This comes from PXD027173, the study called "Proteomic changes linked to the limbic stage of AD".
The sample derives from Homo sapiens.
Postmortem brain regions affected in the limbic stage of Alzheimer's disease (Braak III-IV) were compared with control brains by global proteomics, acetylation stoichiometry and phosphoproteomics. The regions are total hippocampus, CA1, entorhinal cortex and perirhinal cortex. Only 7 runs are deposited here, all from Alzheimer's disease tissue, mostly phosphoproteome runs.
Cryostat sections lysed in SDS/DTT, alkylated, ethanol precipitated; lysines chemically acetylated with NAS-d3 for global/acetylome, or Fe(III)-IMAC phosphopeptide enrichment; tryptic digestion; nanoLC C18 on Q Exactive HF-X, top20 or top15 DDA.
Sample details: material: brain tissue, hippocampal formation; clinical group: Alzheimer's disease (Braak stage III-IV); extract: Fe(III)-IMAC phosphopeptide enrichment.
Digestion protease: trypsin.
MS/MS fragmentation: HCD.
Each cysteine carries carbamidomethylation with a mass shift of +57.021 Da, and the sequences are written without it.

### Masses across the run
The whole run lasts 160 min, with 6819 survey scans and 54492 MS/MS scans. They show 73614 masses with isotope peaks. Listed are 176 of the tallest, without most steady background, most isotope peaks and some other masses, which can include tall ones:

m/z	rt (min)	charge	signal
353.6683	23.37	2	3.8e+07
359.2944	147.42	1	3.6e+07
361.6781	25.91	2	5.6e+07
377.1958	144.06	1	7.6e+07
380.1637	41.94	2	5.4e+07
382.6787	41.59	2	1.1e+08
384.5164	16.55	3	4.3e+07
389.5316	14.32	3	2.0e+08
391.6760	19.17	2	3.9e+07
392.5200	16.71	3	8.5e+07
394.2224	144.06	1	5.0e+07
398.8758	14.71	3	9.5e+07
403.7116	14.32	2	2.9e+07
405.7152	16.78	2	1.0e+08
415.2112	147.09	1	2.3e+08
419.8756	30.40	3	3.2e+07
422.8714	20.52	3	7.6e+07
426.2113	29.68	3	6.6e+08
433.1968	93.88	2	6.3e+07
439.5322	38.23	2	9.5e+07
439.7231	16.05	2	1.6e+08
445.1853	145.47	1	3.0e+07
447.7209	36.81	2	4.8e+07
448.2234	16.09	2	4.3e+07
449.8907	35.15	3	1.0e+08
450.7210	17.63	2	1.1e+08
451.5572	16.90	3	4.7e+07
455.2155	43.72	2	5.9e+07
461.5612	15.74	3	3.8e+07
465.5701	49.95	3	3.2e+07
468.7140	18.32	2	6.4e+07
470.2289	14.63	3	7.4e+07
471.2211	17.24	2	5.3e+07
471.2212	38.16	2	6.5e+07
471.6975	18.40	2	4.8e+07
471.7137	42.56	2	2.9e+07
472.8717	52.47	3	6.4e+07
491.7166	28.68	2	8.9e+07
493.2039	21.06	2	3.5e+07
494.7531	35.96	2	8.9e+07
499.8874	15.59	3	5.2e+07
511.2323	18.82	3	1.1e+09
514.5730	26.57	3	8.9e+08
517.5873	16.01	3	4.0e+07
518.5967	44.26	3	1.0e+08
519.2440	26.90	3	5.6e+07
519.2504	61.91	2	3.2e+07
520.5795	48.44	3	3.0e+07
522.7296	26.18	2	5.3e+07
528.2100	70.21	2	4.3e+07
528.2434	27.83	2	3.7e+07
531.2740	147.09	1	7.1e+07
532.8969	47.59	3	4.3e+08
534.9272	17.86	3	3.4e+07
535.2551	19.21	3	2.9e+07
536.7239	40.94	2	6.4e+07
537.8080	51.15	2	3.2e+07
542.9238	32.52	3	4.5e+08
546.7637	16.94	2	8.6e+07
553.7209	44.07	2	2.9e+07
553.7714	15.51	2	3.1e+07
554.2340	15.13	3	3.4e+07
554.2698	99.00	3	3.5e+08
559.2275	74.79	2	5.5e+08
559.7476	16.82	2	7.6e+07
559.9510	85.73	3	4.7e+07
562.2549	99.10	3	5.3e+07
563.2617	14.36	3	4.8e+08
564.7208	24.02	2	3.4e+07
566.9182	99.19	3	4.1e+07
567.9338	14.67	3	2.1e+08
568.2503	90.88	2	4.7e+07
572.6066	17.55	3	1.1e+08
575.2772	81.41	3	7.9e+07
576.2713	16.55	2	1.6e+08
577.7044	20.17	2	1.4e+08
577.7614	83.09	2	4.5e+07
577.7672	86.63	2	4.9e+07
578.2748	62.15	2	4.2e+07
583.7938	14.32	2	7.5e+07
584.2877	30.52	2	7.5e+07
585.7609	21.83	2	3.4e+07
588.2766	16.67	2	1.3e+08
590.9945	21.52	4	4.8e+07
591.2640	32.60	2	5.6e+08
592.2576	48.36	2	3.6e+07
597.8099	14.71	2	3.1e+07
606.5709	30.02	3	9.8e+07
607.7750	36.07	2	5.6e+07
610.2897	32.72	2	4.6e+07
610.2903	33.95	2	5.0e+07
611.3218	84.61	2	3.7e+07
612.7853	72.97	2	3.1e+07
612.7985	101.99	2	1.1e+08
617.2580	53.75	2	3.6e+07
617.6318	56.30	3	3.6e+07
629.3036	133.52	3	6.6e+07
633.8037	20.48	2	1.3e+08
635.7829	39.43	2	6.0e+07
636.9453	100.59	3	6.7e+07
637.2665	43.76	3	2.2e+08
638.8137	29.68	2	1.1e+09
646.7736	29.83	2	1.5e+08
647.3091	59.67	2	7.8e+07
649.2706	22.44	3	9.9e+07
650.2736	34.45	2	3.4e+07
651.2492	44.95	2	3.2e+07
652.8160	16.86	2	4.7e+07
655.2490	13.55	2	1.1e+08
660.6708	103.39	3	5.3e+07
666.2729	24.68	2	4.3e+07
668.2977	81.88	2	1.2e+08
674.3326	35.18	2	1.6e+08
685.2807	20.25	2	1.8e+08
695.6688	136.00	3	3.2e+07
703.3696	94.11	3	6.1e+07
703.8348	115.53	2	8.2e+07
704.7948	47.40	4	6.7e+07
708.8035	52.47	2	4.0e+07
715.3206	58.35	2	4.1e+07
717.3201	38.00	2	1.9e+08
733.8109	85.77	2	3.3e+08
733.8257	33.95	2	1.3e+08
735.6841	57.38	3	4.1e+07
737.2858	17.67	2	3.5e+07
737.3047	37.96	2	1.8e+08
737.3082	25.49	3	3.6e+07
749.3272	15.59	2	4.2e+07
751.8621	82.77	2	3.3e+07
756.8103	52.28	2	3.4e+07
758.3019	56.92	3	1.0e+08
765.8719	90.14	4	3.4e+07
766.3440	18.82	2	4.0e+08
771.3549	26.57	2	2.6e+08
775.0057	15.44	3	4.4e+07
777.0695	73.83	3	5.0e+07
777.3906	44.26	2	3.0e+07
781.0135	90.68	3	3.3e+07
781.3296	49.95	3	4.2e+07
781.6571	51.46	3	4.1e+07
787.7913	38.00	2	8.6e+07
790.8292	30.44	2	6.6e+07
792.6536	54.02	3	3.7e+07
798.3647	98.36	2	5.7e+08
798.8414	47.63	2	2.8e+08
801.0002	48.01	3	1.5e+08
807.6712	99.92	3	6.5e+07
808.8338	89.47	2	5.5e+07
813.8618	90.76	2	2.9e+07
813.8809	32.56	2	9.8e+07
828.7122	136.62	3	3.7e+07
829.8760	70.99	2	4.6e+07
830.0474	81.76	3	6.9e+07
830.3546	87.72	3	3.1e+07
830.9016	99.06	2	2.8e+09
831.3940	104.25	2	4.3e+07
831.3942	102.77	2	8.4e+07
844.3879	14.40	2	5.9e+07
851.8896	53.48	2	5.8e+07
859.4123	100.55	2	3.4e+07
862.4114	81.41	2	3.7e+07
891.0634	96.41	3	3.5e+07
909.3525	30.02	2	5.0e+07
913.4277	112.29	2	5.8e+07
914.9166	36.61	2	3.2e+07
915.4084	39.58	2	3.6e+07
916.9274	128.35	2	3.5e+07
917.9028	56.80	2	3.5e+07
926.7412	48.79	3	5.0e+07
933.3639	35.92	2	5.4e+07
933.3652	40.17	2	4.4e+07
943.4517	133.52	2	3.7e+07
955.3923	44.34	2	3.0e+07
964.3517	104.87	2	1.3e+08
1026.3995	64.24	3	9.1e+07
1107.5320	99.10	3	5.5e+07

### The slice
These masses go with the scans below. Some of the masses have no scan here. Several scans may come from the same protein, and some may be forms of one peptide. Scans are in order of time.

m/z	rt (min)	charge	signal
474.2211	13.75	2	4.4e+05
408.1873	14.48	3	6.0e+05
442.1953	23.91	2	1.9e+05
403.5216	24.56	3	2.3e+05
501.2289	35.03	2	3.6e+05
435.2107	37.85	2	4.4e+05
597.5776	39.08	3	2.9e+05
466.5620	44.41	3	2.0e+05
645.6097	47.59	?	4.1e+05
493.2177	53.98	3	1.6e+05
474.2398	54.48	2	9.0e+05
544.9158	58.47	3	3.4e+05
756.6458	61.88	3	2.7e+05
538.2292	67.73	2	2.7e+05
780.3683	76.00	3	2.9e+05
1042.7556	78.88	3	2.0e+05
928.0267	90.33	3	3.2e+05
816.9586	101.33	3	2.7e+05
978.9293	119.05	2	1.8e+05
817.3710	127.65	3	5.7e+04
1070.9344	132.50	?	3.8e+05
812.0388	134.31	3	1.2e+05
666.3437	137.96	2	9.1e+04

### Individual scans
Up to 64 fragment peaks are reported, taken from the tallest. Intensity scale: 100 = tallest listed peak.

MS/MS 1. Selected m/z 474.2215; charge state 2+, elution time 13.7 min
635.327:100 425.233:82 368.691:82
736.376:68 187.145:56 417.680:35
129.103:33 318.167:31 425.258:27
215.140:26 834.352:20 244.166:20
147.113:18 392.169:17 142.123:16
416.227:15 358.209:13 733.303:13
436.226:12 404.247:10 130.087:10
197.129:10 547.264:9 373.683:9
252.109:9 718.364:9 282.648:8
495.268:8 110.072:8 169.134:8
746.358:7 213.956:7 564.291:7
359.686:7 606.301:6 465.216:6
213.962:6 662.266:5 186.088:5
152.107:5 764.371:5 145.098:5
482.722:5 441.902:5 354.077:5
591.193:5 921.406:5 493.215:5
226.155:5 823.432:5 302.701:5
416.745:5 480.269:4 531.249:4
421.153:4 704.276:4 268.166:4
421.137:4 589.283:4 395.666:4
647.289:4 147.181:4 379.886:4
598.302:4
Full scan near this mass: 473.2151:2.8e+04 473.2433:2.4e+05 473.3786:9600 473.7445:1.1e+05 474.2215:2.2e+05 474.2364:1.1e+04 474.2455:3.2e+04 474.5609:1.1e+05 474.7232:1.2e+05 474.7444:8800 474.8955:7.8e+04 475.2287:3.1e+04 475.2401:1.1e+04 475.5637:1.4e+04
Candidate: ITAS[Phospho]HNPK (very high)
Fragment ions: 147.113 [y(1)]; 244.166 [y(2)]; 358.209 [y(3)]; 495.268 [y(4)]; 662.266 [y(5)]; 733.303 [y(6)]; 834.352 [y(7)]; 417.680 [y(7)++]; 215.140 [b(2)]; 704.276 [b(6)]; 129.103 [y(1)-H2O]; 130.087 [y(1)-NH3]; 226.155 [y(2)-H2O]; 564.291 [y(5)-H3PO4]; 282.648 [y(5)-H3PO4++]; 635.327 [y(6)-H3PO4]; 318.167 [y(6)-H3PO4++]; 736.376 [y(7)-H3PO4]; 368.691 [y(7)-H3PO4++]; 197.129 [b(2)-H2O]; 268.166 [b(3)-H2O]; 606.301 [b(6)-H3PO4]; 187.145 [a(2)]; 425.233 [p-H3PO4++]; 465.216 [p-H2O++]; 252.109 [int. HN]; 110.072 [imm(H)]

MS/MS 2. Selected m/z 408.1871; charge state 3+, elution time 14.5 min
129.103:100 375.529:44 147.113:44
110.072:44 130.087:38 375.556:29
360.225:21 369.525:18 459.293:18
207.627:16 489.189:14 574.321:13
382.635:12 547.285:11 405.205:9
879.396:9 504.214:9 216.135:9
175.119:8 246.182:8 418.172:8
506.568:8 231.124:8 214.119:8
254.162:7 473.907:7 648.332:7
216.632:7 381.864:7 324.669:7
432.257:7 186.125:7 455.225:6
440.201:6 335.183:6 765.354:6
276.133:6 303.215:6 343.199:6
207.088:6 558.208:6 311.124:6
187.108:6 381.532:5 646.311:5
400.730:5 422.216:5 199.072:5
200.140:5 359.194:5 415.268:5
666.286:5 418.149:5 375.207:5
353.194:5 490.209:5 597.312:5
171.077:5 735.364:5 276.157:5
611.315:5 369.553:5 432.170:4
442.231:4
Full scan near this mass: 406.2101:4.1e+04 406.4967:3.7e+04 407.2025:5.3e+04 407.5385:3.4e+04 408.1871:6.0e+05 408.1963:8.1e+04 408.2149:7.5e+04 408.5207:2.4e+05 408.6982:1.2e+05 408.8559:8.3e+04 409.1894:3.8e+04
Candidate: SKHS[Phospho]EDVNVK (very high)
Fragment ions: 147.113 [y(1)]; 246.182 [y(2)]; 360.225 [y(3)]; 459.293 [y(4)]; 574.321 [y(5)]; 504.214 [y(8)++]; 216.135 [b(2)]; 353.194 [b(3)]; 382.635 [b(6)++]; 432.170 [b(7)++]; 489.189 [b(8)++]; 129.103 [y(1)-H2O]; 130.087 [y(1)-NH3]; 343.199 [y(3)-NH3]; 455.225 [y(8)-H3PO4++]; 335.183 [b(3)-H2O]; 422.216 [b(4)-H3PO4]; 276.133 [b(5)-H3PO4++]; 666.286 [b(6)-H3PO4]; 765.354 [b(7)-H3PO4]; 879.396 [b(8)-H3PO4]; 440.201 [b(8)-H3PO4++]; 375.529 [p-H3PO4+++]; 186.125 [int. VN-CO]; 214.119 [int. VN]; 110.072 [imm(H)]

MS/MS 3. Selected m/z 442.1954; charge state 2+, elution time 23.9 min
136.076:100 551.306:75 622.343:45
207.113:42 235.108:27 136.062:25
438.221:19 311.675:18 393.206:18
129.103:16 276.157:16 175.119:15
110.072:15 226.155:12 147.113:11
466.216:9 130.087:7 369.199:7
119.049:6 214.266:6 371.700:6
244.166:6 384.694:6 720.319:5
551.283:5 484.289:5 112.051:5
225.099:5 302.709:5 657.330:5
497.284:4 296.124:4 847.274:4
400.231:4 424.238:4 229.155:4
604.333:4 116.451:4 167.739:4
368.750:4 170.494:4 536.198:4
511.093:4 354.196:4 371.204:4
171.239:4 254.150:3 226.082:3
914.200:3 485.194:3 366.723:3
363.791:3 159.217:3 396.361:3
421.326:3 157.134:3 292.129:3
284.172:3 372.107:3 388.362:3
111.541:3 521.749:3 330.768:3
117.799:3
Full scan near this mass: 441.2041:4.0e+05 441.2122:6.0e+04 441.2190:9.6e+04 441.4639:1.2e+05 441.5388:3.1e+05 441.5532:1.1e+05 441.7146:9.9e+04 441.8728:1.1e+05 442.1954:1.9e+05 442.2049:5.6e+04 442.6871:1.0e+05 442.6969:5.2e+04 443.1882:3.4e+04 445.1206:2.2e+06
Candidate: YALS[Phospho]GHR (very high)
Fragment ions: 175.119 [y(1)]; 369.199 [y(3)]; 536.198 [y(4)]; 720.319 [y(6)]; 235.108 [b(2)]; 438.221 [y(4)-H3PO4]; 551.306 [y(5)-H3PO4]; 276.157 [y(5)-H3PO4++]; 622.343 [y(6)-H3PO4]; 311.675 [y(6)-H3PO4++]; 207.113 [a(2)]; 393.206 [p-H3PO4++]; 110.072 [imm(H)]; 136.076 [imm(Y)]

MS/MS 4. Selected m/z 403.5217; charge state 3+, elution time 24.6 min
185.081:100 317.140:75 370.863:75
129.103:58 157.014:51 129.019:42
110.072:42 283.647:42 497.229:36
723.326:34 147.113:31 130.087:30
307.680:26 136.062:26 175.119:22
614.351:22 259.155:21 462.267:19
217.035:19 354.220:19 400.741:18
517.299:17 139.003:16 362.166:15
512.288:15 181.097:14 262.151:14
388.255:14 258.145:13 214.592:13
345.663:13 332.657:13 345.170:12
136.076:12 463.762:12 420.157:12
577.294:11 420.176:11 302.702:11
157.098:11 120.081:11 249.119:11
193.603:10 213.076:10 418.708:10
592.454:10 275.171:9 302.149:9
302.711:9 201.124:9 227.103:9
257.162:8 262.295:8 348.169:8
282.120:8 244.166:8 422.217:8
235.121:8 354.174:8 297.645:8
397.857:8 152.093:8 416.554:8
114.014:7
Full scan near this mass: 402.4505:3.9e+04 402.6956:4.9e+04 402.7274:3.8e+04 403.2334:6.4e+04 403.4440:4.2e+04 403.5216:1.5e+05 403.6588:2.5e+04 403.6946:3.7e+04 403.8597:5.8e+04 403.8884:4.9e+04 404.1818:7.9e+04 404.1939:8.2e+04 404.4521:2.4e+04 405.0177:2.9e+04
Candidate: RCPT[Phospho]PEIQK (very high)
Fragment ions: 147.113 [y(1)]; 275.171 [y(2)]; 388.255 [y(3)]; 517.299 [y(4)]; 259.155 [y(4)++]; 614.351 [y(5)]; 307.680 [y(5)++]; 317.140 [b(2)]; 129.103 [y(1)-H2O]; 130.087 [y(1)-NH3]; 257.162 [y(2)-H2O]; 258.145 [y(2)-NH3]; 497.229 [b(4)-H3PO4]; 249.119 [b(4)-H3PO4++]; 297.645 [b(5)-H3PO4++]; 723.326 [b(6)-H3PO4]; 362.166 [b(6)-H3PO4++]; 418.708 [b(7)-H3PO4++]; 370.863 [p-H3PO4+++]

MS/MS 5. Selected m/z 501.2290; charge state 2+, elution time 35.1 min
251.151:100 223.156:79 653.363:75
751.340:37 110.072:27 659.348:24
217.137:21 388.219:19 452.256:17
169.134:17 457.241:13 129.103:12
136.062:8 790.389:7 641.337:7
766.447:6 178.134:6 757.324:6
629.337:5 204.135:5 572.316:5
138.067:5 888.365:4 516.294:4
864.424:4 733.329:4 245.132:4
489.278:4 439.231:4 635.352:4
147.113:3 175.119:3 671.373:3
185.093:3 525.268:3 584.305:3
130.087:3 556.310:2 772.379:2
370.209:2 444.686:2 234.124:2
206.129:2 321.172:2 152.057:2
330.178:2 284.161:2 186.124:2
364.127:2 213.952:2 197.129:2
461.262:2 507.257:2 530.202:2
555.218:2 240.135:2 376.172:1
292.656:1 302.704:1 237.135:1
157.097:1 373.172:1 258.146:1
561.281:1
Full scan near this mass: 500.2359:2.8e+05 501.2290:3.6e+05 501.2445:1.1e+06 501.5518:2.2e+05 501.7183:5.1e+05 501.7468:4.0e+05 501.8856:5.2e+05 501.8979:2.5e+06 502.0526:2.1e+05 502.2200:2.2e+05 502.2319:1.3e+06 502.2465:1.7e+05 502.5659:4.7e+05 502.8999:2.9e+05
Candidate: IMST[Phospho]TNVR (low); or IMS[Phospho]TTNVR (very low)
Fragment ions (top candidate): 175.119 [y(1)]; 489.278 [y(4)]; 757.324 [y(6)]; 888.365 [y(7)]; 444.686 [y(7)++]; 245.132 [b(2)]; 572.316 [y(5)-H3PO4]; 659.348 [y(6)-H3PO4]; 330.178 [y(6)-H3PO4++]; 790.389 [y(7)-H3PO4]; 217.137 [a(2)]

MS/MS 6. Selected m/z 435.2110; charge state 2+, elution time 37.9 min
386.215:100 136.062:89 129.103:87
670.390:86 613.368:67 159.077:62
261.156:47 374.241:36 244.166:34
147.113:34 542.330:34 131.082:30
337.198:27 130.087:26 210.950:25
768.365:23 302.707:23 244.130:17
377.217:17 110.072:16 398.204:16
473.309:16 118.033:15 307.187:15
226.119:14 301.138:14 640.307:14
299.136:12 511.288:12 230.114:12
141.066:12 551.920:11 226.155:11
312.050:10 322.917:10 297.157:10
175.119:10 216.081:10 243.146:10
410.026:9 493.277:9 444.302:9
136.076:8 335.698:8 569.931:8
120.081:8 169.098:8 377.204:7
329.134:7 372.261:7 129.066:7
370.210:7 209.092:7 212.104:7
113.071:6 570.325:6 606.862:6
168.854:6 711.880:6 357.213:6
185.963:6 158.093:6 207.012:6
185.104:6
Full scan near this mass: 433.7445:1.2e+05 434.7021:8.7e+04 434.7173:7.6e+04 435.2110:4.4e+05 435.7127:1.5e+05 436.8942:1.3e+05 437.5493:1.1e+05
Candidate: TGAS[Phospho]VLNK (very high)
Fragment ions: 147.113 [y(1)]; 261.156 [y(2)]; 374.241 [y(3)]; 473.309 [y(4)]; 640.307 [y(5)]; 768.365 [y(7)]; 159.077 [b(2)]; 230.114 [b(3)]; 129.103 [y(1)-H2O]; 130.087 [y(1)-NH3]; 243.146 [y(2)-H2O]; 244.130 [y(2)-NH3]; 357.213 [y(3)-NH3]; 542.330 [y(5)-H3PO4]; 613.368 [y(6)-H3PO4]; 307.187 [y(6)-H3PO4++]; 670.390 [y(7)-H3PO4]; 335.698 [y(7)-H3PO4++]; 141.066 [b(2)-H2O]; 212.104 [b(3)-H2O]; 299.136 [b(4)-H3PO4]; 398.204 [b(5)-H3PO4]; 511.288 [b(6)-H3PO4]; 131.082 [a(2)]; 129.066 [int. GA]

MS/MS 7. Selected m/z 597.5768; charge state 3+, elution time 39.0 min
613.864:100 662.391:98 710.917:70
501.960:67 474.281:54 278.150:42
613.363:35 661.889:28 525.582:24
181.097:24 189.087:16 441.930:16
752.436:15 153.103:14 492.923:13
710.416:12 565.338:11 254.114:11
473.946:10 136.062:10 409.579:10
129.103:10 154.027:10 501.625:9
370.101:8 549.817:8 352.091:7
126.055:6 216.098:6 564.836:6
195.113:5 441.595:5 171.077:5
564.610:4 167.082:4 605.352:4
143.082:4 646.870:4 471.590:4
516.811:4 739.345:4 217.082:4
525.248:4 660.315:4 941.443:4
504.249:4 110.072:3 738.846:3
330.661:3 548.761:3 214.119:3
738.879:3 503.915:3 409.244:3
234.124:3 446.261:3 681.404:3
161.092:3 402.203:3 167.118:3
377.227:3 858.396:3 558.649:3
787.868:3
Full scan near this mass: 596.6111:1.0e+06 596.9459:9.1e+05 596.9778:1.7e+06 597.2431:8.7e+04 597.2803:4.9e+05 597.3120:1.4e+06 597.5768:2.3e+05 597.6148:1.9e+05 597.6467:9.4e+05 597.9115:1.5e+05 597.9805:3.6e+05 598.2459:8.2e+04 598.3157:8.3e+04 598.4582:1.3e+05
Candidate: SENSSTQS[Phospho]SPEMPTTK (very low); or SENSSTQSS[Phospho]PEMPTTK (very low)
Fragment ions (top candidate): 446.261 [y(4)]; 402.203 [y(7)++]; 217.082 [b(2)]; 129.103 [y(1)-H2O]; 738.846 [y(14)-H3PO4++]; 189.087 [a(2)]; 739.345 [y(14)-H3PO4++ isotope]

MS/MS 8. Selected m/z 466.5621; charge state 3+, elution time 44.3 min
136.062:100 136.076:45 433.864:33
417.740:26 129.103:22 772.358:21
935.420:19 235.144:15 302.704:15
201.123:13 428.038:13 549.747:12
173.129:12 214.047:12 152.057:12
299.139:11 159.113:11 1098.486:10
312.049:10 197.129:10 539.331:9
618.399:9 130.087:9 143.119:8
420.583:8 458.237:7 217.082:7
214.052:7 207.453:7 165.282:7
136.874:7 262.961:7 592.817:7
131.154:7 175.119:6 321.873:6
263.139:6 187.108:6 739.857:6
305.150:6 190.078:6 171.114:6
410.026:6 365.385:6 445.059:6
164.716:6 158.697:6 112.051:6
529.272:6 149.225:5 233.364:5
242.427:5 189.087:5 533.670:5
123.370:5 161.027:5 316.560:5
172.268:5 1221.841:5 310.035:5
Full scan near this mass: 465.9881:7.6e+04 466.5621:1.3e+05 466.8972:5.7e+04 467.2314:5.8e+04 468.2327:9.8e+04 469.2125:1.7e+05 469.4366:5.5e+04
Candidate: ISVYYNEASSHK (very high)
Fragment ions: 458.237 [y(4)]; 529.272 [y(5)]; 772.358 [y(7)]; 935.420 [y(8)]; 1098.486 [y(9)]; 549.747 [y(9)++]; 201.123 [b(2)]; 129.103 [y(1)-H2O]; 130.087 [y(1)-NH3]; 173.129 [a(2)]; 136.076 [imm(Y)]

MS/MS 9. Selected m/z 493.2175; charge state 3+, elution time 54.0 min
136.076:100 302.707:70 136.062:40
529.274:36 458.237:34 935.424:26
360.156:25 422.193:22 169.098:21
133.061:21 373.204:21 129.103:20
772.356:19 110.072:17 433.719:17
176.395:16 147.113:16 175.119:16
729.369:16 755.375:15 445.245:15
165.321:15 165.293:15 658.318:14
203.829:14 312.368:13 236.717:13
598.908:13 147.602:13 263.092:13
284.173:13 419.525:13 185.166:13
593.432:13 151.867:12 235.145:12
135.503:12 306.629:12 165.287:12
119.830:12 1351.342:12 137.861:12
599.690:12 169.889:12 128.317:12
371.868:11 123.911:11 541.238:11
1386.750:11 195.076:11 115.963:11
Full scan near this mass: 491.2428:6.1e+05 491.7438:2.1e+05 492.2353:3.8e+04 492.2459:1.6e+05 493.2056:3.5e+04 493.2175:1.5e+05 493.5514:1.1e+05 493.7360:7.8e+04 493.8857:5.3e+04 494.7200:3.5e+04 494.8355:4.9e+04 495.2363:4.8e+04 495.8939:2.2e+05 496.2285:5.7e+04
Against scan 8, this peptide measures about 79.97 Da heavier. The peaks in common include that scan's y(4), y(5), y(7) and y(8).
Candidate: IS[Phospho]VYYNEASSHK (very high)
Fragment ions: 147.113 [y(1)]; 284.173 [y(2)]; 458.237 [y(4)]; 529.274 [y(5)]; 658.318 [y(6)]; 772.356 [y(7)]; 935.424 [y(8)]; 129.103 [y(1)-H2O]; 541.238 [y(9)-NH3++]; 445.245 [b(4)-H3PO4]; 110.072 [imm(H)]; 136.076 [imm(Y)]

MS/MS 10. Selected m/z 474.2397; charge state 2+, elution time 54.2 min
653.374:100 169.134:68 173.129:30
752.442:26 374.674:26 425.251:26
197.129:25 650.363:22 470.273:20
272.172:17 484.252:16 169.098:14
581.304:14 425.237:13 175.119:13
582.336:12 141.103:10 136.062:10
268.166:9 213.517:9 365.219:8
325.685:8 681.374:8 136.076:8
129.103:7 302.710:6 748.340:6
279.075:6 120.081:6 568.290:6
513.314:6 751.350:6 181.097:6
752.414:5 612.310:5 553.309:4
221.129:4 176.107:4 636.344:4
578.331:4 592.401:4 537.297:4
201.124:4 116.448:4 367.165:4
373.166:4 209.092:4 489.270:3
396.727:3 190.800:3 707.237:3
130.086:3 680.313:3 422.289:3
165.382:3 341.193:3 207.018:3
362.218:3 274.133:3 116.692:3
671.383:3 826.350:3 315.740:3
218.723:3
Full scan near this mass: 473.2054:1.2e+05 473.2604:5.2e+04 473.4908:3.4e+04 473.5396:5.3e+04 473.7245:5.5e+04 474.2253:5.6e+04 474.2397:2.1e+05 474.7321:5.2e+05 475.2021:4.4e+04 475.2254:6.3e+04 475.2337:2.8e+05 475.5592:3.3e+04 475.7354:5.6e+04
Candidate: PVAS[Phospho]QLPR (very high)
Fragment ions: 175.119 [y(1)]; 272.172 [y(2)]; 513.314 [y(4)]; 680.313 [y(5)]; 751.350 [y(6)]; 197.129 [b(2)]; 268.166 [b(3)]; 582.336 [y(5)-H3PO4]; 653.374 [y(6)-H3PO4]; 752.442 [y(7)-H3PO4]; 578.331 [b(6)-H3PO4]; 169.134 [a(2)]; 425.251 [p-H3PO4++]

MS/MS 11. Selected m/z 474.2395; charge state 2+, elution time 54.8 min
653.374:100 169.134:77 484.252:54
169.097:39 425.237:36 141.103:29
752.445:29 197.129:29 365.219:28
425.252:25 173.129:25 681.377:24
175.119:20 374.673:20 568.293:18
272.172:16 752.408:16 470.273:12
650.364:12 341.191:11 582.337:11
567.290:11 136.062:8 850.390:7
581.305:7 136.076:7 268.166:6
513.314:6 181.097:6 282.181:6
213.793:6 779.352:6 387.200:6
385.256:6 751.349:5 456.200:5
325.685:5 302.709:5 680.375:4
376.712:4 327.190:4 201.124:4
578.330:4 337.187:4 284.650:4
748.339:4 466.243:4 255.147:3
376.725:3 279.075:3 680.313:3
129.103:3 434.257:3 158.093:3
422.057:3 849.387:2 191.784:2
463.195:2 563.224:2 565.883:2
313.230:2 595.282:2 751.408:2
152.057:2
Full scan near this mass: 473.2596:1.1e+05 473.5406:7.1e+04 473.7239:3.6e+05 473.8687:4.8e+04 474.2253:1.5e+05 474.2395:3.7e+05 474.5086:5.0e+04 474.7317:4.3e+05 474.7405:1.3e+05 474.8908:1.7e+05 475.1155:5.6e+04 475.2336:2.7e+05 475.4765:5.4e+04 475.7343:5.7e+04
The same precursor as scan 10. Shared peaks include that scan's b(2), b(3), y(1), y(2), y(4), y(5) and y(6).
Candidate: PVAS[Phospho]QLPR (very high)
Fragment ions: 175.119 [y(1)]; 272.172 [y(2)]; 385.256 [y(3)]; 513.314 [y(4)]; 680.313 [y(5)]; 751.349 [y(6)]; 197.129 [b(2)]; 268.166 [b(3)]; 563.224 [b(5)]; 158.093 [y(1)-NH3]; 255.147 [y(2)-NH3]; 582.337 [y(5)-H3PO4]; 653.374 [y(6)-H3PO4]; 327.190 [y(6)-H3PO4++]; 752.445 [y(7)-H3PO4]; 376.725 [y(7)-H3PO4++]; 337.187 [b(4)-H3PO4]; 578.330 [b(6)-H3PO4]; 169.134 [a(2)]; 425.252 [p-H3PO4++]

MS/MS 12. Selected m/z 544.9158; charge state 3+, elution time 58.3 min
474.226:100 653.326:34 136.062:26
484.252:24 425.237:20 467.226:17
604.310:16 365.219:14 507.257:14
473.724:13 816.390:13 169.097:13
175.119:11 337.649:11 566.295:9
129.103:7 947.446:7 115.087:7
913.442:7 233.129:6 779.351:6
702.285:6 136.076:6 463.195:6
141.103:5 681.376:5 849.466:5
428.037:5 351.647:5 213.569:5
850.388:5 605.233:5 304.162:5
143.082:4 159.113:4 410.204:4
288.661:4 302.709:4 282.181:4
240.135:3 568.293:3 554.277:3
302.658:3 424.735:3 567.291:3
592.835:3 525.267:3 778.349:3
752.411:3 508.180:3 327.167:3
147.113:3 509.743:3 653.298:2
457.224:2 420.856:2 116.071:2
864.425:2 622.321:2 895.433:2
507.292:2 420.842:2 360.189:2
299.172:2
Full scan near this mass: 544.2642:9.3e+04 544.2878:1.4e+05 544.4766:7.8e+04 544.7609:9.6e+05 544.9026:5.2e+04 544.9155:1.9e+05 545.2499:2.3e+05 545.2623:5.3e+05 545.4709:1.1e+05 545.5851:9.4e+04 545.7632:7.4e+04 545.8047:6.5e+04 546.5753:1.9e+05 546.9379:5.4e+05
Candidate: ESKT[Phospho]PPPYSVYER (moderate); or ES[Phospho]KTPPPYSVYER (very low)
Fragment ions (top candidate): 175.119 [y(1)]; 304.162 [y(2)]; 467.226 [y(3)]; 566.295 [y(4)]; 653.326 [y(5)]; 327.167 [y(5)++]; 816.390 [y(6)]; 913.442 [y(7)]; 457.224 [y(7)++]; 554.277 [y(9)++]; 895.433 [y(7)-H2O]; 508.180 [b(4)-H2O]; 525.267 [b(5)-H3PO4]; 605.233 [b(5)-H2O]; 622.321 [b(6)-H3PO4]; 702.285 [b(6)-H2O]; 351.647 [b(6)-H2O++]; 360.189 [b(7)-H3PO4++]; 136.076 [imm(Y)]

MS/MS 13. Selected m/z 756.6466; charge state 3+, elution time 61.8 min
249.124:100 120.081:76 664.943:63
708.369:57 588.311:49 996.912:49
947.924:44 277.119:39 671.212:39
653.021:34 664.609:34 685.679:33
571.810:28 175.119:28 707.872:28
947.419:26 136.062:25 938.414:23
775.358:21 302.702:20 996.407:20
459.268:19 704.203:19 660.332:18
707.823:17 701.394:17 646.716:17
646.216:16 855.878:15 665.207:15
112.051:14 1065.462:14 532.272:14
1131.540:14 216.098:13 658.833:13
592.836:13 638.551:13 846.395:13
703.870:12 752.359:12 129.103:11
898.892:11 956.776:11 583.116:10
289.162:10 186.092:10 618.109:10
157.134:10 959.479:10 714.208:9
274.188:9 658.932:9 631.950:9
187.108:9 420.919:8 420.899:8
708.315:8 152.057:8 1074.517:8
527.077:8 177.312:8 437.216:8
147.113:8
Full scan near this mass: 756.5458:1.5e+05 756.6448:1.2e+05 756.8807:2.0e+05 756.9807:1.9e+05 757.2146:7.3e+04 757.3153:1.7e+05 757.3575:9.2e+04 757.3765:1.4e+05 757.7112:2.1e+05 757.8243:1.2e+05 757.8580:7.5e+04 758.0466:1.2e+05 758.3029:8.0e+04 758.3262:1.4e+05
Candidate: FEPSS[Phospho]DEHQGGSNDIEGINR (low); or FEPS[Phospho]SDEHQGGSNDIEGINR (very low)
Fragment ions (top candidate): 175.119 [y(1)]; 289.162 [y(2)]; 459.268 [y(4)]; 588.311 [y(5)]; 701.394 [y(6)]; 1074.517 [y(10)]; 1131.540 [y(11)]; 996.407 [y(18)++]; 664.609 [y(18)+++]; 277.119 [b(2)]; 898.892 [y(17)-H3PO4++]; 947.419 [y(18)-H3PO4++]; 249.124 [a(2)]; 120.081 [imm(F)]; 664.943 [y(18)+++ isotope]; 947.924 [y(18)-H3PO4++ isotope]

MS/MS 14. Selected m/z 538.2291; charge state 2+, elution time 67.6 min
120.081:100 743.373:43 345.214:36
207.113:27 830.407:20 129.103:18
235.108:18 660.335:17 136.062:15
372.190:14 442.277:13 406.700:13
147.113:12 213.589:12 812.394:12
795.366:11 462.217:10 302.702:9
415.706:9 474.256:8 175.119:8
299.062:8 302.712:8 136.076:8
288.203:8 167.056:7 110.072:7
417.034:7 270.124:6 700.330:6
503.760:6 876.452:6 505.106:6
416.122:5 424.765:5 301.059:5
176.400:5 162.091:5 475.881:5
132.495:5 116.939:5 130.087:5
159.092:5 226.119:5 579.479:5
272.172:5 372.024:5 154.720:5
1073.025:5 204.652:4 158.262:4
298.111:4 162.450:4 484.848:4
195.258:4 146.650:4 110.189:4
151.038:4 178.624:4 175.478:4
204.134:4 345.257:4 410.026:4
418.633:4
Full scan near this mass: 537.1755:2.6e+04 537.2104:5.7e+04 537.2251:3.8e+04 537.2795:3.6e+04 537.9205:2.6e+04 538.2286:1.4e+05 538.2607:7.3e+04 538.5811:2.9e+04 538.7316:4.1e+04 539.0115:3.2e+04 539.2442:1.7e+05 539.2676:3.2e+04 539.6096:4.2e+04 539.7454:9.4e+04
Candidate: FST[Phospho]WEPTK (very high)
Fragment ions: 147.113 [y(1)]; 345.214 [y(3)]; 474.256 [y(4)]; 660.335 [y(5)]; 235.108 [b(2)]; 416.122 [b(3)]; 129.103 [y(1)-H2O]; 130.087 [y(1)-NH3]; 743.373 [y(6)-H3PO4]; 372.190 [y(6)-H3PO4++]; 830.407 [y(7)-H3PO4]; 415.706 [y(7)-H3PO4++]; 207.113 [a(2)]; 120.081 [imm(F)]; 159.092 [imm(W)]

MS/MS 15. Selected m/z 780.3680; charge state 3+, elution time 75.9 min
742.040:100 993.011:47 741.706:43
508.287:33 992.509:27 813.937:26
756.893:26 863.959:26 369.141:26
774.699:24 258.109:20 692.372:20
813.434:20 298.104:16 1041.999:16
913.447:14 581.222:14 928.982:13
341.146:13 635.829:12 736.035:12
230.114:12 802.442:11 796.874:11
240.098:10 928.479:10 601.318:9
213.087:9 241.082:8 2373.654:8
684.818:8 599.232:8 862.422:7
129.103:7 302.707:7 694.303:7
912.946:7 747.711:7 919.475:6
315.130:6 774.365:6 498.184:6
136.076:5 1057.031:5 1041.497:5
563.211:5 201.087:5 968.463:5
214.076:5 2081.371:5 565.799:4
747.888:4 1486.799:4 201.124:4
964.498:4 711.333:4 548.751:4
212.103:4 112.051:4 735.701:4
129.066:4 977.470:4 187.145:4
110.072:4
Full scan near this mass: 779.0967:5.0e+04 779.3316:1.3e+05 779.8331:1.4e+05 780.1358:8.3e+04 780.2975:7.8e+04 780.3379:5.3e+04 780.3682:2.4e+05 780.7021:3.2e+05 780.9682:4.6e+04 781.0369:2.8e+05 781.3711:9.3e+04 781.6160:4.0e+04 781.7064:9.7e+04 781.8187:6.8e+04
Candidate: QEGAETLELS[Phospho]ADGRPVTTQTR (very high)
Fragment ions: 802.442 [y(7)]; 508.287 [y(9)++]; 565.799 [y(10)++]; 601.318 [y(11)++]; 684.818 [y(12)++]; 862.422 [y(15)++]; 912.946 [y(16)++]; 977.470 [y(17)++]; 1041.497 [y(19)++]; 258.109 [b(2)]; 315.130 [b(3)]; 635.829 [y(12)-H3PO4++]; 692.372 [y(13)-H3PO4++]; 756.893 [y(14)-H3PO4++]; 796.874 [y(14)-H2O++]; 813.434 [y(15)-H3PO4++]; 863.959 [y(16)-H3PO4++]; 928.479 [y(17)-H3PO4++]; 968.463 [y(17)-H2O++]; 992.509 [y(19)-H3PO4++]; 1057.031 [y(20)-H3PO4++]; 240.098 [b(2)-H2O]; 241.082 [b(2)-NH3]; 298.104 [b(3)-NH3]; 369.141 [b(4)-NH3]; 498.184 [b(5)-NH3]; 599.232 [b(6)-NH3]; 711.333 [b(7)-H2O]; 230.114 [a(2)]; 747.711 [p-H3PO4+++]; 774.365 [p-H2O+++]; 774.699 [p-NH3+++]; 129.066 [int. GA]; 201.087 [int. AE]; 201.124 [int. VT]; 813.937 [y(15)-H3PO4++ isotope]; 913.447 [y(16)++ isotope]; 928.982 [y(17)-H3PO4++ isotope]; 993.011 [y(19)-H3PO4++ isotope]

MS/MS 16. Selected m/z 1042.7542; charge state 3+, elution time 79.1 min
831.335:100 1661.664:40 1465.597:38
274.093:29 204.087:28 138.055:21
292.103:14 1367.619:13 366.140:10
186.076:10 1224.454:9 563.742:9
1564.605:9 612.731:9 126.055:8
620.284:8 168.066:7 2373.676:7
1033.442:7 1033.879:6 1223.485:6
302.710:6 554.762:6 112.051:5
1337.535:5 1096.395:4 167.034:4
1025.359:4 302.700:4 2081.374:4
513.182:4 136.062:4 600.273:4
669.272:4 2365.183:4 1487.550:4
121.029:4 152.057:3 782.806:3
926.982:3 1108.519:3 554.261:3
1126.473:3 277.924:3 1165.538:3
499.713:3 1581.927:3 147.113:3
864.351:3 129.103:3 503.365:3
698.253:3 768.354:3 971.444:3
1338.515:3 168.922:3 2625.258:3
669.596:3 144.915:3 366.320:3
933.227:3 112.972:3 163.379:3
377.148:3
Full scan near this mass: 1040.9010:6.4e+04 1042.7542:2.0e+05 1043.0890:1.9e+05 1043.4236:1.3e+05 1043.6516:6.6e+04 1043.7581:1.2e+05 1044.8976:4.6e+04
Candidate: TSRGS[Phospho]EPDDAQLQPPEDDDMNEDTVER (low); or TS[Phospho]RGSEPDDAQLQPPEDDDMNEDTVER (very low); or T[Phospho]SRGSEPDDAQLQPPEDDDMNEDTVER (very low)
Fragment ions (top candidate): 1223.485 [y(10)]; 1338.515 [y(11)]; 1564.605 [y(13)]; 782.806 [y(13)++]; 1661.664 [y(14)]; 831.335 [y(14)++]; 698.253 [b(6)]; 1025.359 [b(9)]; 513.182 [b(9)++]; 1096.395 [b(10)]; 1224.454 [b(11)]; 612.731 [b(11)++]; 1337.535 [b(12)]; 669.272 [b(12)++]; 1465.597 [b(13)]; 600.273 [b(6)-H3PO4]; 499.713 [b(10)-H3PO4++]; 1126.473 [b(11)-H3PO4]; 563.742 [b(11)-H3PO4++]; 620.284 [b(12)-H3PO4++]; 1367.619 [b(13)-H3PO4]

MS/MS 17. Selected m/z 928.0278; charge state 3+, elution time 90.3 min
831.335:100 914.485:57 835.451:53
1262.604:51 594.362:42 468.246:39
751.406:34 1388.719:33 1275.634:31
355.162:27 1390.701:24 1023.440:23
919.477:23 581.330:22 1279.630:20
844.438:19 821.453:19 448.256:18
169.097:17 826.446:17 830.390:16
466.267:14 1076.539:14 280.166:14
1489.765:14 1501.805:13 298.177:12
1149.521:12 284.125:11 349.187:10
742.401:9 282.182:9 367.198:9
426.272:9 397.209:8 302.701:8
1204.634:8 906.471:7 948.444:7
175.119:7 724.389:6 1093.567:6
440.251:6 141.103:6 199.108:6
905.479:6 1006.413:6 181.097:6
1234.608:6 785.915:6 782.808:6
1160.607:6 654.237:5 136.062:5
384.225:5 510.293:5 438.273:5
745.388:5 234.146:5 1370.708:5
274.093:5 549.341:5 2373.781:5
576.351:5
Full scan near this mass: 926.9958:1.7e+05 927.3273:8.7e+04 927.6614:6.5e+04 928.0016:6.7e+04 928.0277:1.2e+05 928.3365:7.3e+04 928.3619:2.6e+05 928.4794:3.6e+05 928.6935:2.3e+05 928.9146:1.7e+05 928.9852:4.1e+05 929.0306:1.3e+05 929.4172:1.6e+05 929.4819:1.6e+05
Candidate: GS[Phospho]EPDDAQLQPPEDDDMNEDTVER (low)
Fragment ions: 175.119 [y(1)]; 782.808 [y(13)++]; 831.335 [y(14)++]; 654.237 [b(7)-H3PO4]; 1023.440 [b(10)-H3PO4]

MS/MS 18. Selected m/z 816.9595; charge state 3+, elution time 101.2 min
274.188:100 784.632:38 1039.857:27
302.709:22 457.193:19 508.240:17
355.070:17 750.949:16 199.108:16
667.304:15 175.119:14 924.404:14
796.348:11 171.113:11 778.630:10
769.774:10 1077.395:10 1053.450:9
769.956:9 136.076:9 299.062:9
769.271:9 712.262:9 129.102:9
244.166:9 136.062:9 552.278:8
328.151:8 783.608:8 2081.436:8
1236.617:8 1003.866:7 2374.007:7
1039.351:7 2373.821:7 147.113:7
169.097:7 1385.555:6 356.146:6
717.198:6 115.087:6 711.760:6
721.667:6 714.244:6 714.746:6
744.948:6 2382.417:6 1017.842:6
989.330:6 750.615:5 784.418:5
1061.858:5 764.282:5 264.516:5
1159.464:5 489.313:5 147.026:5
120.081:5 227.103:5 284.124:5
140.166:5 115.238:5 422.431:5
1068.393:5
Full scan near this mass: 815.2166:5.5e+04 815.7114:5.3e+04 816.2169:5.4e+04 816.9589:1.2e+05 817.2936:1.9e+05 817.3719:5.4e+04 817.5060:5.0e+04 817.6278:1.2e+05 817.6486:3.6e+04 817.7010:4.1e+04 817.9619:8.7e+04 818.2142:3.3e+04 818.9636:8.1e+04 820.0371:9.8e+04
Candidate: not identified

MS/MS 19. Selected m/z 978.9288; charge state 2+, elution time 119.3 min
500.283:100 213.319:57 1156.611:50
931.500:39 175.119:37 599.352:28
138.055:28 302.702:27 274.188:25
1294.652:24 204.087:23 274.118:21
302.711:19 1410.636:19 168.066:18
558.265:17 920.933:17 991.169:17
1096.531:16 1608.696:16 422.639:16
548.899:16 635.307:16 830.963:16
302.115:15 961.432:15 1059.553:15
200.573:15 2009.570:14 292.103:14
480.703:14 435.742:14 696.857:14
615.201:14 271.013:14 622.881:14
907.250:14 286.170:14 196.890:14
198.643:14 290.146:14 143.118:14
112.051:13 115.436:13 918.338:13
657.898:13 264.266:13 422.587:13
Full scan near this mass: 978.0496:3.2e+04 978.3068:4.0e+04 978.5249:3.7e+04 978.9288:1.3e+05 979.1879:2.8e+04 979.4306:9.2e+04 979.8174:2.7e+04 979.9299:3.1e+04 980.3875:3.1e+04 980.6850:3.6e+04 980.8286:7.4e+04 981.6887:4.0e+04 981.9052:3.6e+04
Candidate: TSGWDSS[Phospho]PGAGFQVPEVR (moderate); or TSGWDS[Phospho]SPGAGFQVPEVR (very low)
Fragment ions (top candidate): 175.119 [y(1)]; 274.188 [y(2)]; 500.283 [y(4)]; 599.352 [y(5)]; 931.500 [y(8)]; 1059.553 [y(10)]; 1156.611 [y(11)]; 1410.636 [y(13)]; 558.265 [int. PGAGFQ]

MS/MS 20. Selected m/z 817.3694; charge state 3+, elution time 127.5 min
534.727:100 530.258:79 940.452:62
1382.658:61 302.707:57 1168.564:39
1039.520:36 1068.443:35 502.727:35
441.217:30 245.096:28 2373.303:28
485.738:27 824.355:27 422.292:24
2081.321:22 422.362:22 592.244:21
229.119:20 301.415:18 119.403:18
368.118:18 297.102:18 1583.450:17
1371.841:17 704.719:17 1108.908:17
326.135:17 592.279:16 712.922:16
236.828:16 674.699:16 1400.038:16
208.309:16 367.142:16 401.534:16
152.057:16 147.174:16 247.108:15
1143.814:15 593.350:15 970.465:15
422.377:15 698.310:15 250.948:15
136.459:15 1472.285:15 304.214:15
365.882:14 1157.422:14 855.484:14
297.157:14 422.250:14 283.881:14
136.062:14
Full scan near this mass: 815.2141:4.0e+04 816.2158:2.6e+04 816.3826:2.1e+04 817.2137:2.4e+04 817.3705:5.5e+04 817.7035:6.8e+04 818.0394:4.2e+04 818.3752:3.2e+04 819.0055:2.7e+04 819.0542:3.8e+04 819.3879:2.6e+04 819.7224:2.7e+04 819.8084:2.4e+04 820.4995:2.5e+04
Candidate: [Gln->pyro-Glu]-QYGTISHGIVEVDPM[Oxidation]LT[Phospho]PEER (high)
Fragment ions: 530.258 [y(4)]; 824.355 [y(6)]; 1068.443 [y(8)]; 534.727 [y(8)++]; 592.244 [y(9)++]; 940.452 [b(9)]; 1039.520 [b(10)]; 1168.564 [b(11)]; 1382.658 [b(13)]; 970.465 [y(8)-H3PO4]; 485.738 [y(8)-H3PO4++]; 502.727 [y(8)-CH4SO++]; 247.108 [a(2)]

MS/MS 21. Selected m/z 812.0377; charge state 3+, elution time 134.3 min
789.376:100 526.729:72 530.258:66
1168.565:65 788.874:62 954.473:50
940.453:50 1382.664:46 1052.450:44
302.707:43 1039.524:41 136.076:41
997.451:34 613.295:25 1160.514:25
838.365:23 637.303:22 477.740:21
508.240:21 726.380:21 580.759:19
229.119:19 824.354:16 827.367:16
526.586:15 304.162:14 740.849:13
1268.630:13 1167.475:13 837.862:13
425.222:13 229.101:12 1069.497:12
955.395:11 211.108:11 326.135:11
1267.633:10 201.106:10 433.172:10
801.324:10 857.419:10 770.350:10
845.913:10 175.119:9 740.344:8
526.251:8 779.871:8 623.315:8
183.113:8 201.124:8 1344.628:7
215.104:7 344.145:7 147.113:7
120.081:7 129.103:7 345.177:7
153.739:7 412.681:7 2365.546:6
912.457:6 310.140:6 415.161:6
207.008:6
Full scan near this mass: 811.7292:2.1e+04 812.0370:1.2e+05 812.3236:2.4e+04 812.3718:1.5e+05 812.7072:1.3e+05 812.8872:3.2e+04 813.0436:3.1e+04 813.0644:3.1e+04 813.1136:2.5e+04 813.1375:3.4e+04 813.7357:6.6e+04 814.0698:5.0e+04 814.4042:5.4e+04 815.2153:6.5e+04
Against scan 20, the neutral mass is about 16.00 Da lighter. Recurring here: scan 20's b(9), b(10), b(11), b(13), y(4) and y(6). Shifted by that mass, divided by the ion's charge: that scan's y(8) to 1052.450, y(8)++ to 526.729.
Candidate: [Gln->pyro-Glu]-QYGTISHGIVEVDPMLT[Phospho]PEER (very high)
Fragment ions: 175.119 [y(1)]; 304.162 [y(2)]; 530.258 [y(4)]; 824.354 [y(6)]; 412.681 [y(6)++]; 955.395 [y(7)]; 1052.450 [y(8)]; 526.729 [y(8)++]; 1167.475 [y(9)]; 433.172 [b(4)]; 770.350 [b(7)]; 827.367 [b(8)]; 940.453 [b(9)]; 1039.524 [b(10)]; 1168.565 [b(11)]; 1267.633 [b(12)]; 1382.664 [b(13)]; 613.295 [y(5)-H3PO4]; 726.380 [y(6)-H3PO4]; 857.419 [y(7)-H3PO4]; 954.473 [y(8)-H3PO4]; 477.740 [y(8)-H3PO4++]; 1069.497 [y(9)-H3PO4]; 415.161 [b(4)-H2O]; 912.457 [a(9)]; 183.113 [int. IS-H2O]; 201.106 [int. PM-CO]; 201.124 [int. IS]; 211.108 [int. VE-H2O]; 215.104 [int. VD]; 229.101 [int. PM]; 229.119 [int. VE]; 326.135 [int. EVD-H2O]; 344.145 [int. EVD]; 136.076 [imm(Y)]; 1268.630 [b(12) isotope]

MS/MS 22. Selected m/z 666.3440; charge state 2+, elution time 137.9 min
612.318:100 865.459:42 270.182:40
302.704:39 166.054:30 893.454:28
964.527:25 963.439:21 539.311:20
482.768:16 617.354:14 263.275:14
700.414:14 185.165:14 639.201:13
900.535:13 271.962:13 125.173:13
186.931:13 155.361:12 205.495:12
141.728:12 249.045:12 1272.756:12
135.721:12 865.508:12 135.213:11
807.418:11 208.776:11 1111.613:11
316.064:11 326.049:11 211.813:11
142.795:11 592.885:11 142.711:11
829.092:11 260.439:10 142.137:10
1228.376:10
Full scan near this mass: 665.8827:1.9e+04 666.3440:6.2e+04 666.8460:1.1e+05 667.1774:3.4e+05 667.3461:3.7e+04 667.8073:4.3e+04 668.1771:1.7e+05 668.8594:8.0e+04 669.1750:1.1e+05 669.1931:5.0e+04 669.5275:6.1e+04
Candidate: VGLVS[Phospho]ALPHLVM[Oxidation] (high)
Fragment ions: 166.054 [y(1)]; 612.318 [y(5)]; 963.439 [y(8)]; 270.182 [b(3)]; 865.459 [y(8)-H3PO4]; 964.527 [y(9)-H3PO4]; 482.768 [y(9)-H3PO4++]; 539.311 [y(10)-H3PO4++]; 617.354 [p-H3PO4++]

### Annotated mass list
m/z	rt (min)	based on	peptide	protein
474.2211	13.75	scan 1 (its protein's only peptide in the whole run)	ITAS[Phospho]HNPK	PGM2 (rests on one peptide)
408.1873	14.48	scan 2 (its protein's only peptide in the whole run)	SKHS[Phospho]EDVNVK	SLC16A7 (rests on one peptide)
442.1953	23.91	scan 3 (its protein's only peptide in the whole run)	YALS[Phospho]GHR	PAFAH1B1 (rests on one peptide)
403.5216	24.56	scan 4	RCPT[Phospho]PEIQK	USP8
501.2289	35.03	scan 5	IMST[Phospho]TNVR (site uncertain)	SLC17A7
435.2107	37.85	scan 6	TGAS[Phospho]VLNK	DDX1
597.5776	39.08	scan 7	SENSSTQS[Phospho]SPEMPTTK (only a guess)	RAP1GAP, if the peptide is right
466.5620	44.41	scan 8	ISVYYNEASSHK	TUBB3
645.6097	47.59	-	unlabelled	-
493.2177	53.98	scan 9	IS[Phospho]VYYNEASSHK	TUBB3
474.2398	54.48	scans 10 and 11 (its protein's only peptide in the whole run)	PVAS[Phospho]QLPR	PHB1 (rests on one peptide)
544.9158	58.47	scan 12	ESKT[Phospho]PPPYSVYER (site uncertain)	DOCK4
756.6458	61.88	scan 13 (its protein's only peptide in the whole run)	FEPSS[Phospho]DEHQGGSNDIEGINR (site uncertain)	TMEM132B (rests on one peptide)
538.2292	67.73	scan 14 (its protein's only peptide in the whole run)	FST[Phospho]WEPTK	USP22 (rests on one peptide)
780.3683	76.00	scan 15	QEGAETLELS[Phospho]ADGRPVTTQTR	SLC17A7
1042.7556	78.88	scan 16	TSRGS[Phospho]EPDDAQLQPPEDDDMNEDTVER (site uncertain)	RELL2
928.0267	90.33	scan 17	GS[Phospho]EPDDAQLQPPEDDDMNEDTVER (uncertain)	RELL2, if the peptide is right
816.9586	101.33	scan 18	unlabelled	-
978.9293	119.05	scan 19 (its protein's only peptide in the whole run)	TSGWDSS[Phospho]PGAGFQVPEVR (site uncertain)	MAP6D1 (rests on one peptide)
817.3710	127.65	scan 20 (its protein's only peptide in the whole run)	[Gln->pyro-Glu]-QYGTISHGIVEVDPM[Oxidation]LT[Phospho]PEER	APLP2 (rests on one peptide)
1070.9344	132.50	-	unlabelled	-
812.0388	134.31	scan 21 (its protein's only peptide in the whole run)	[Gln->pyro-Glu]-QYGTISHGIVEVDPMLT[Phospho]PEER	APLP2 (rests on one peptide)
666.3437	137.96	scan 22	VGLVS[Phospho]ALPHLVM[Oxidation]	SLC17A7

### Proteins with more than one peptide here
- Scans 5, 15 and 22: 3 peptides of Vesicular glutamate transporter 1 (SLC17A7, Q9P2U7). These scans cover residues 27-47, 340-351 and 370-377 of its 560 residues.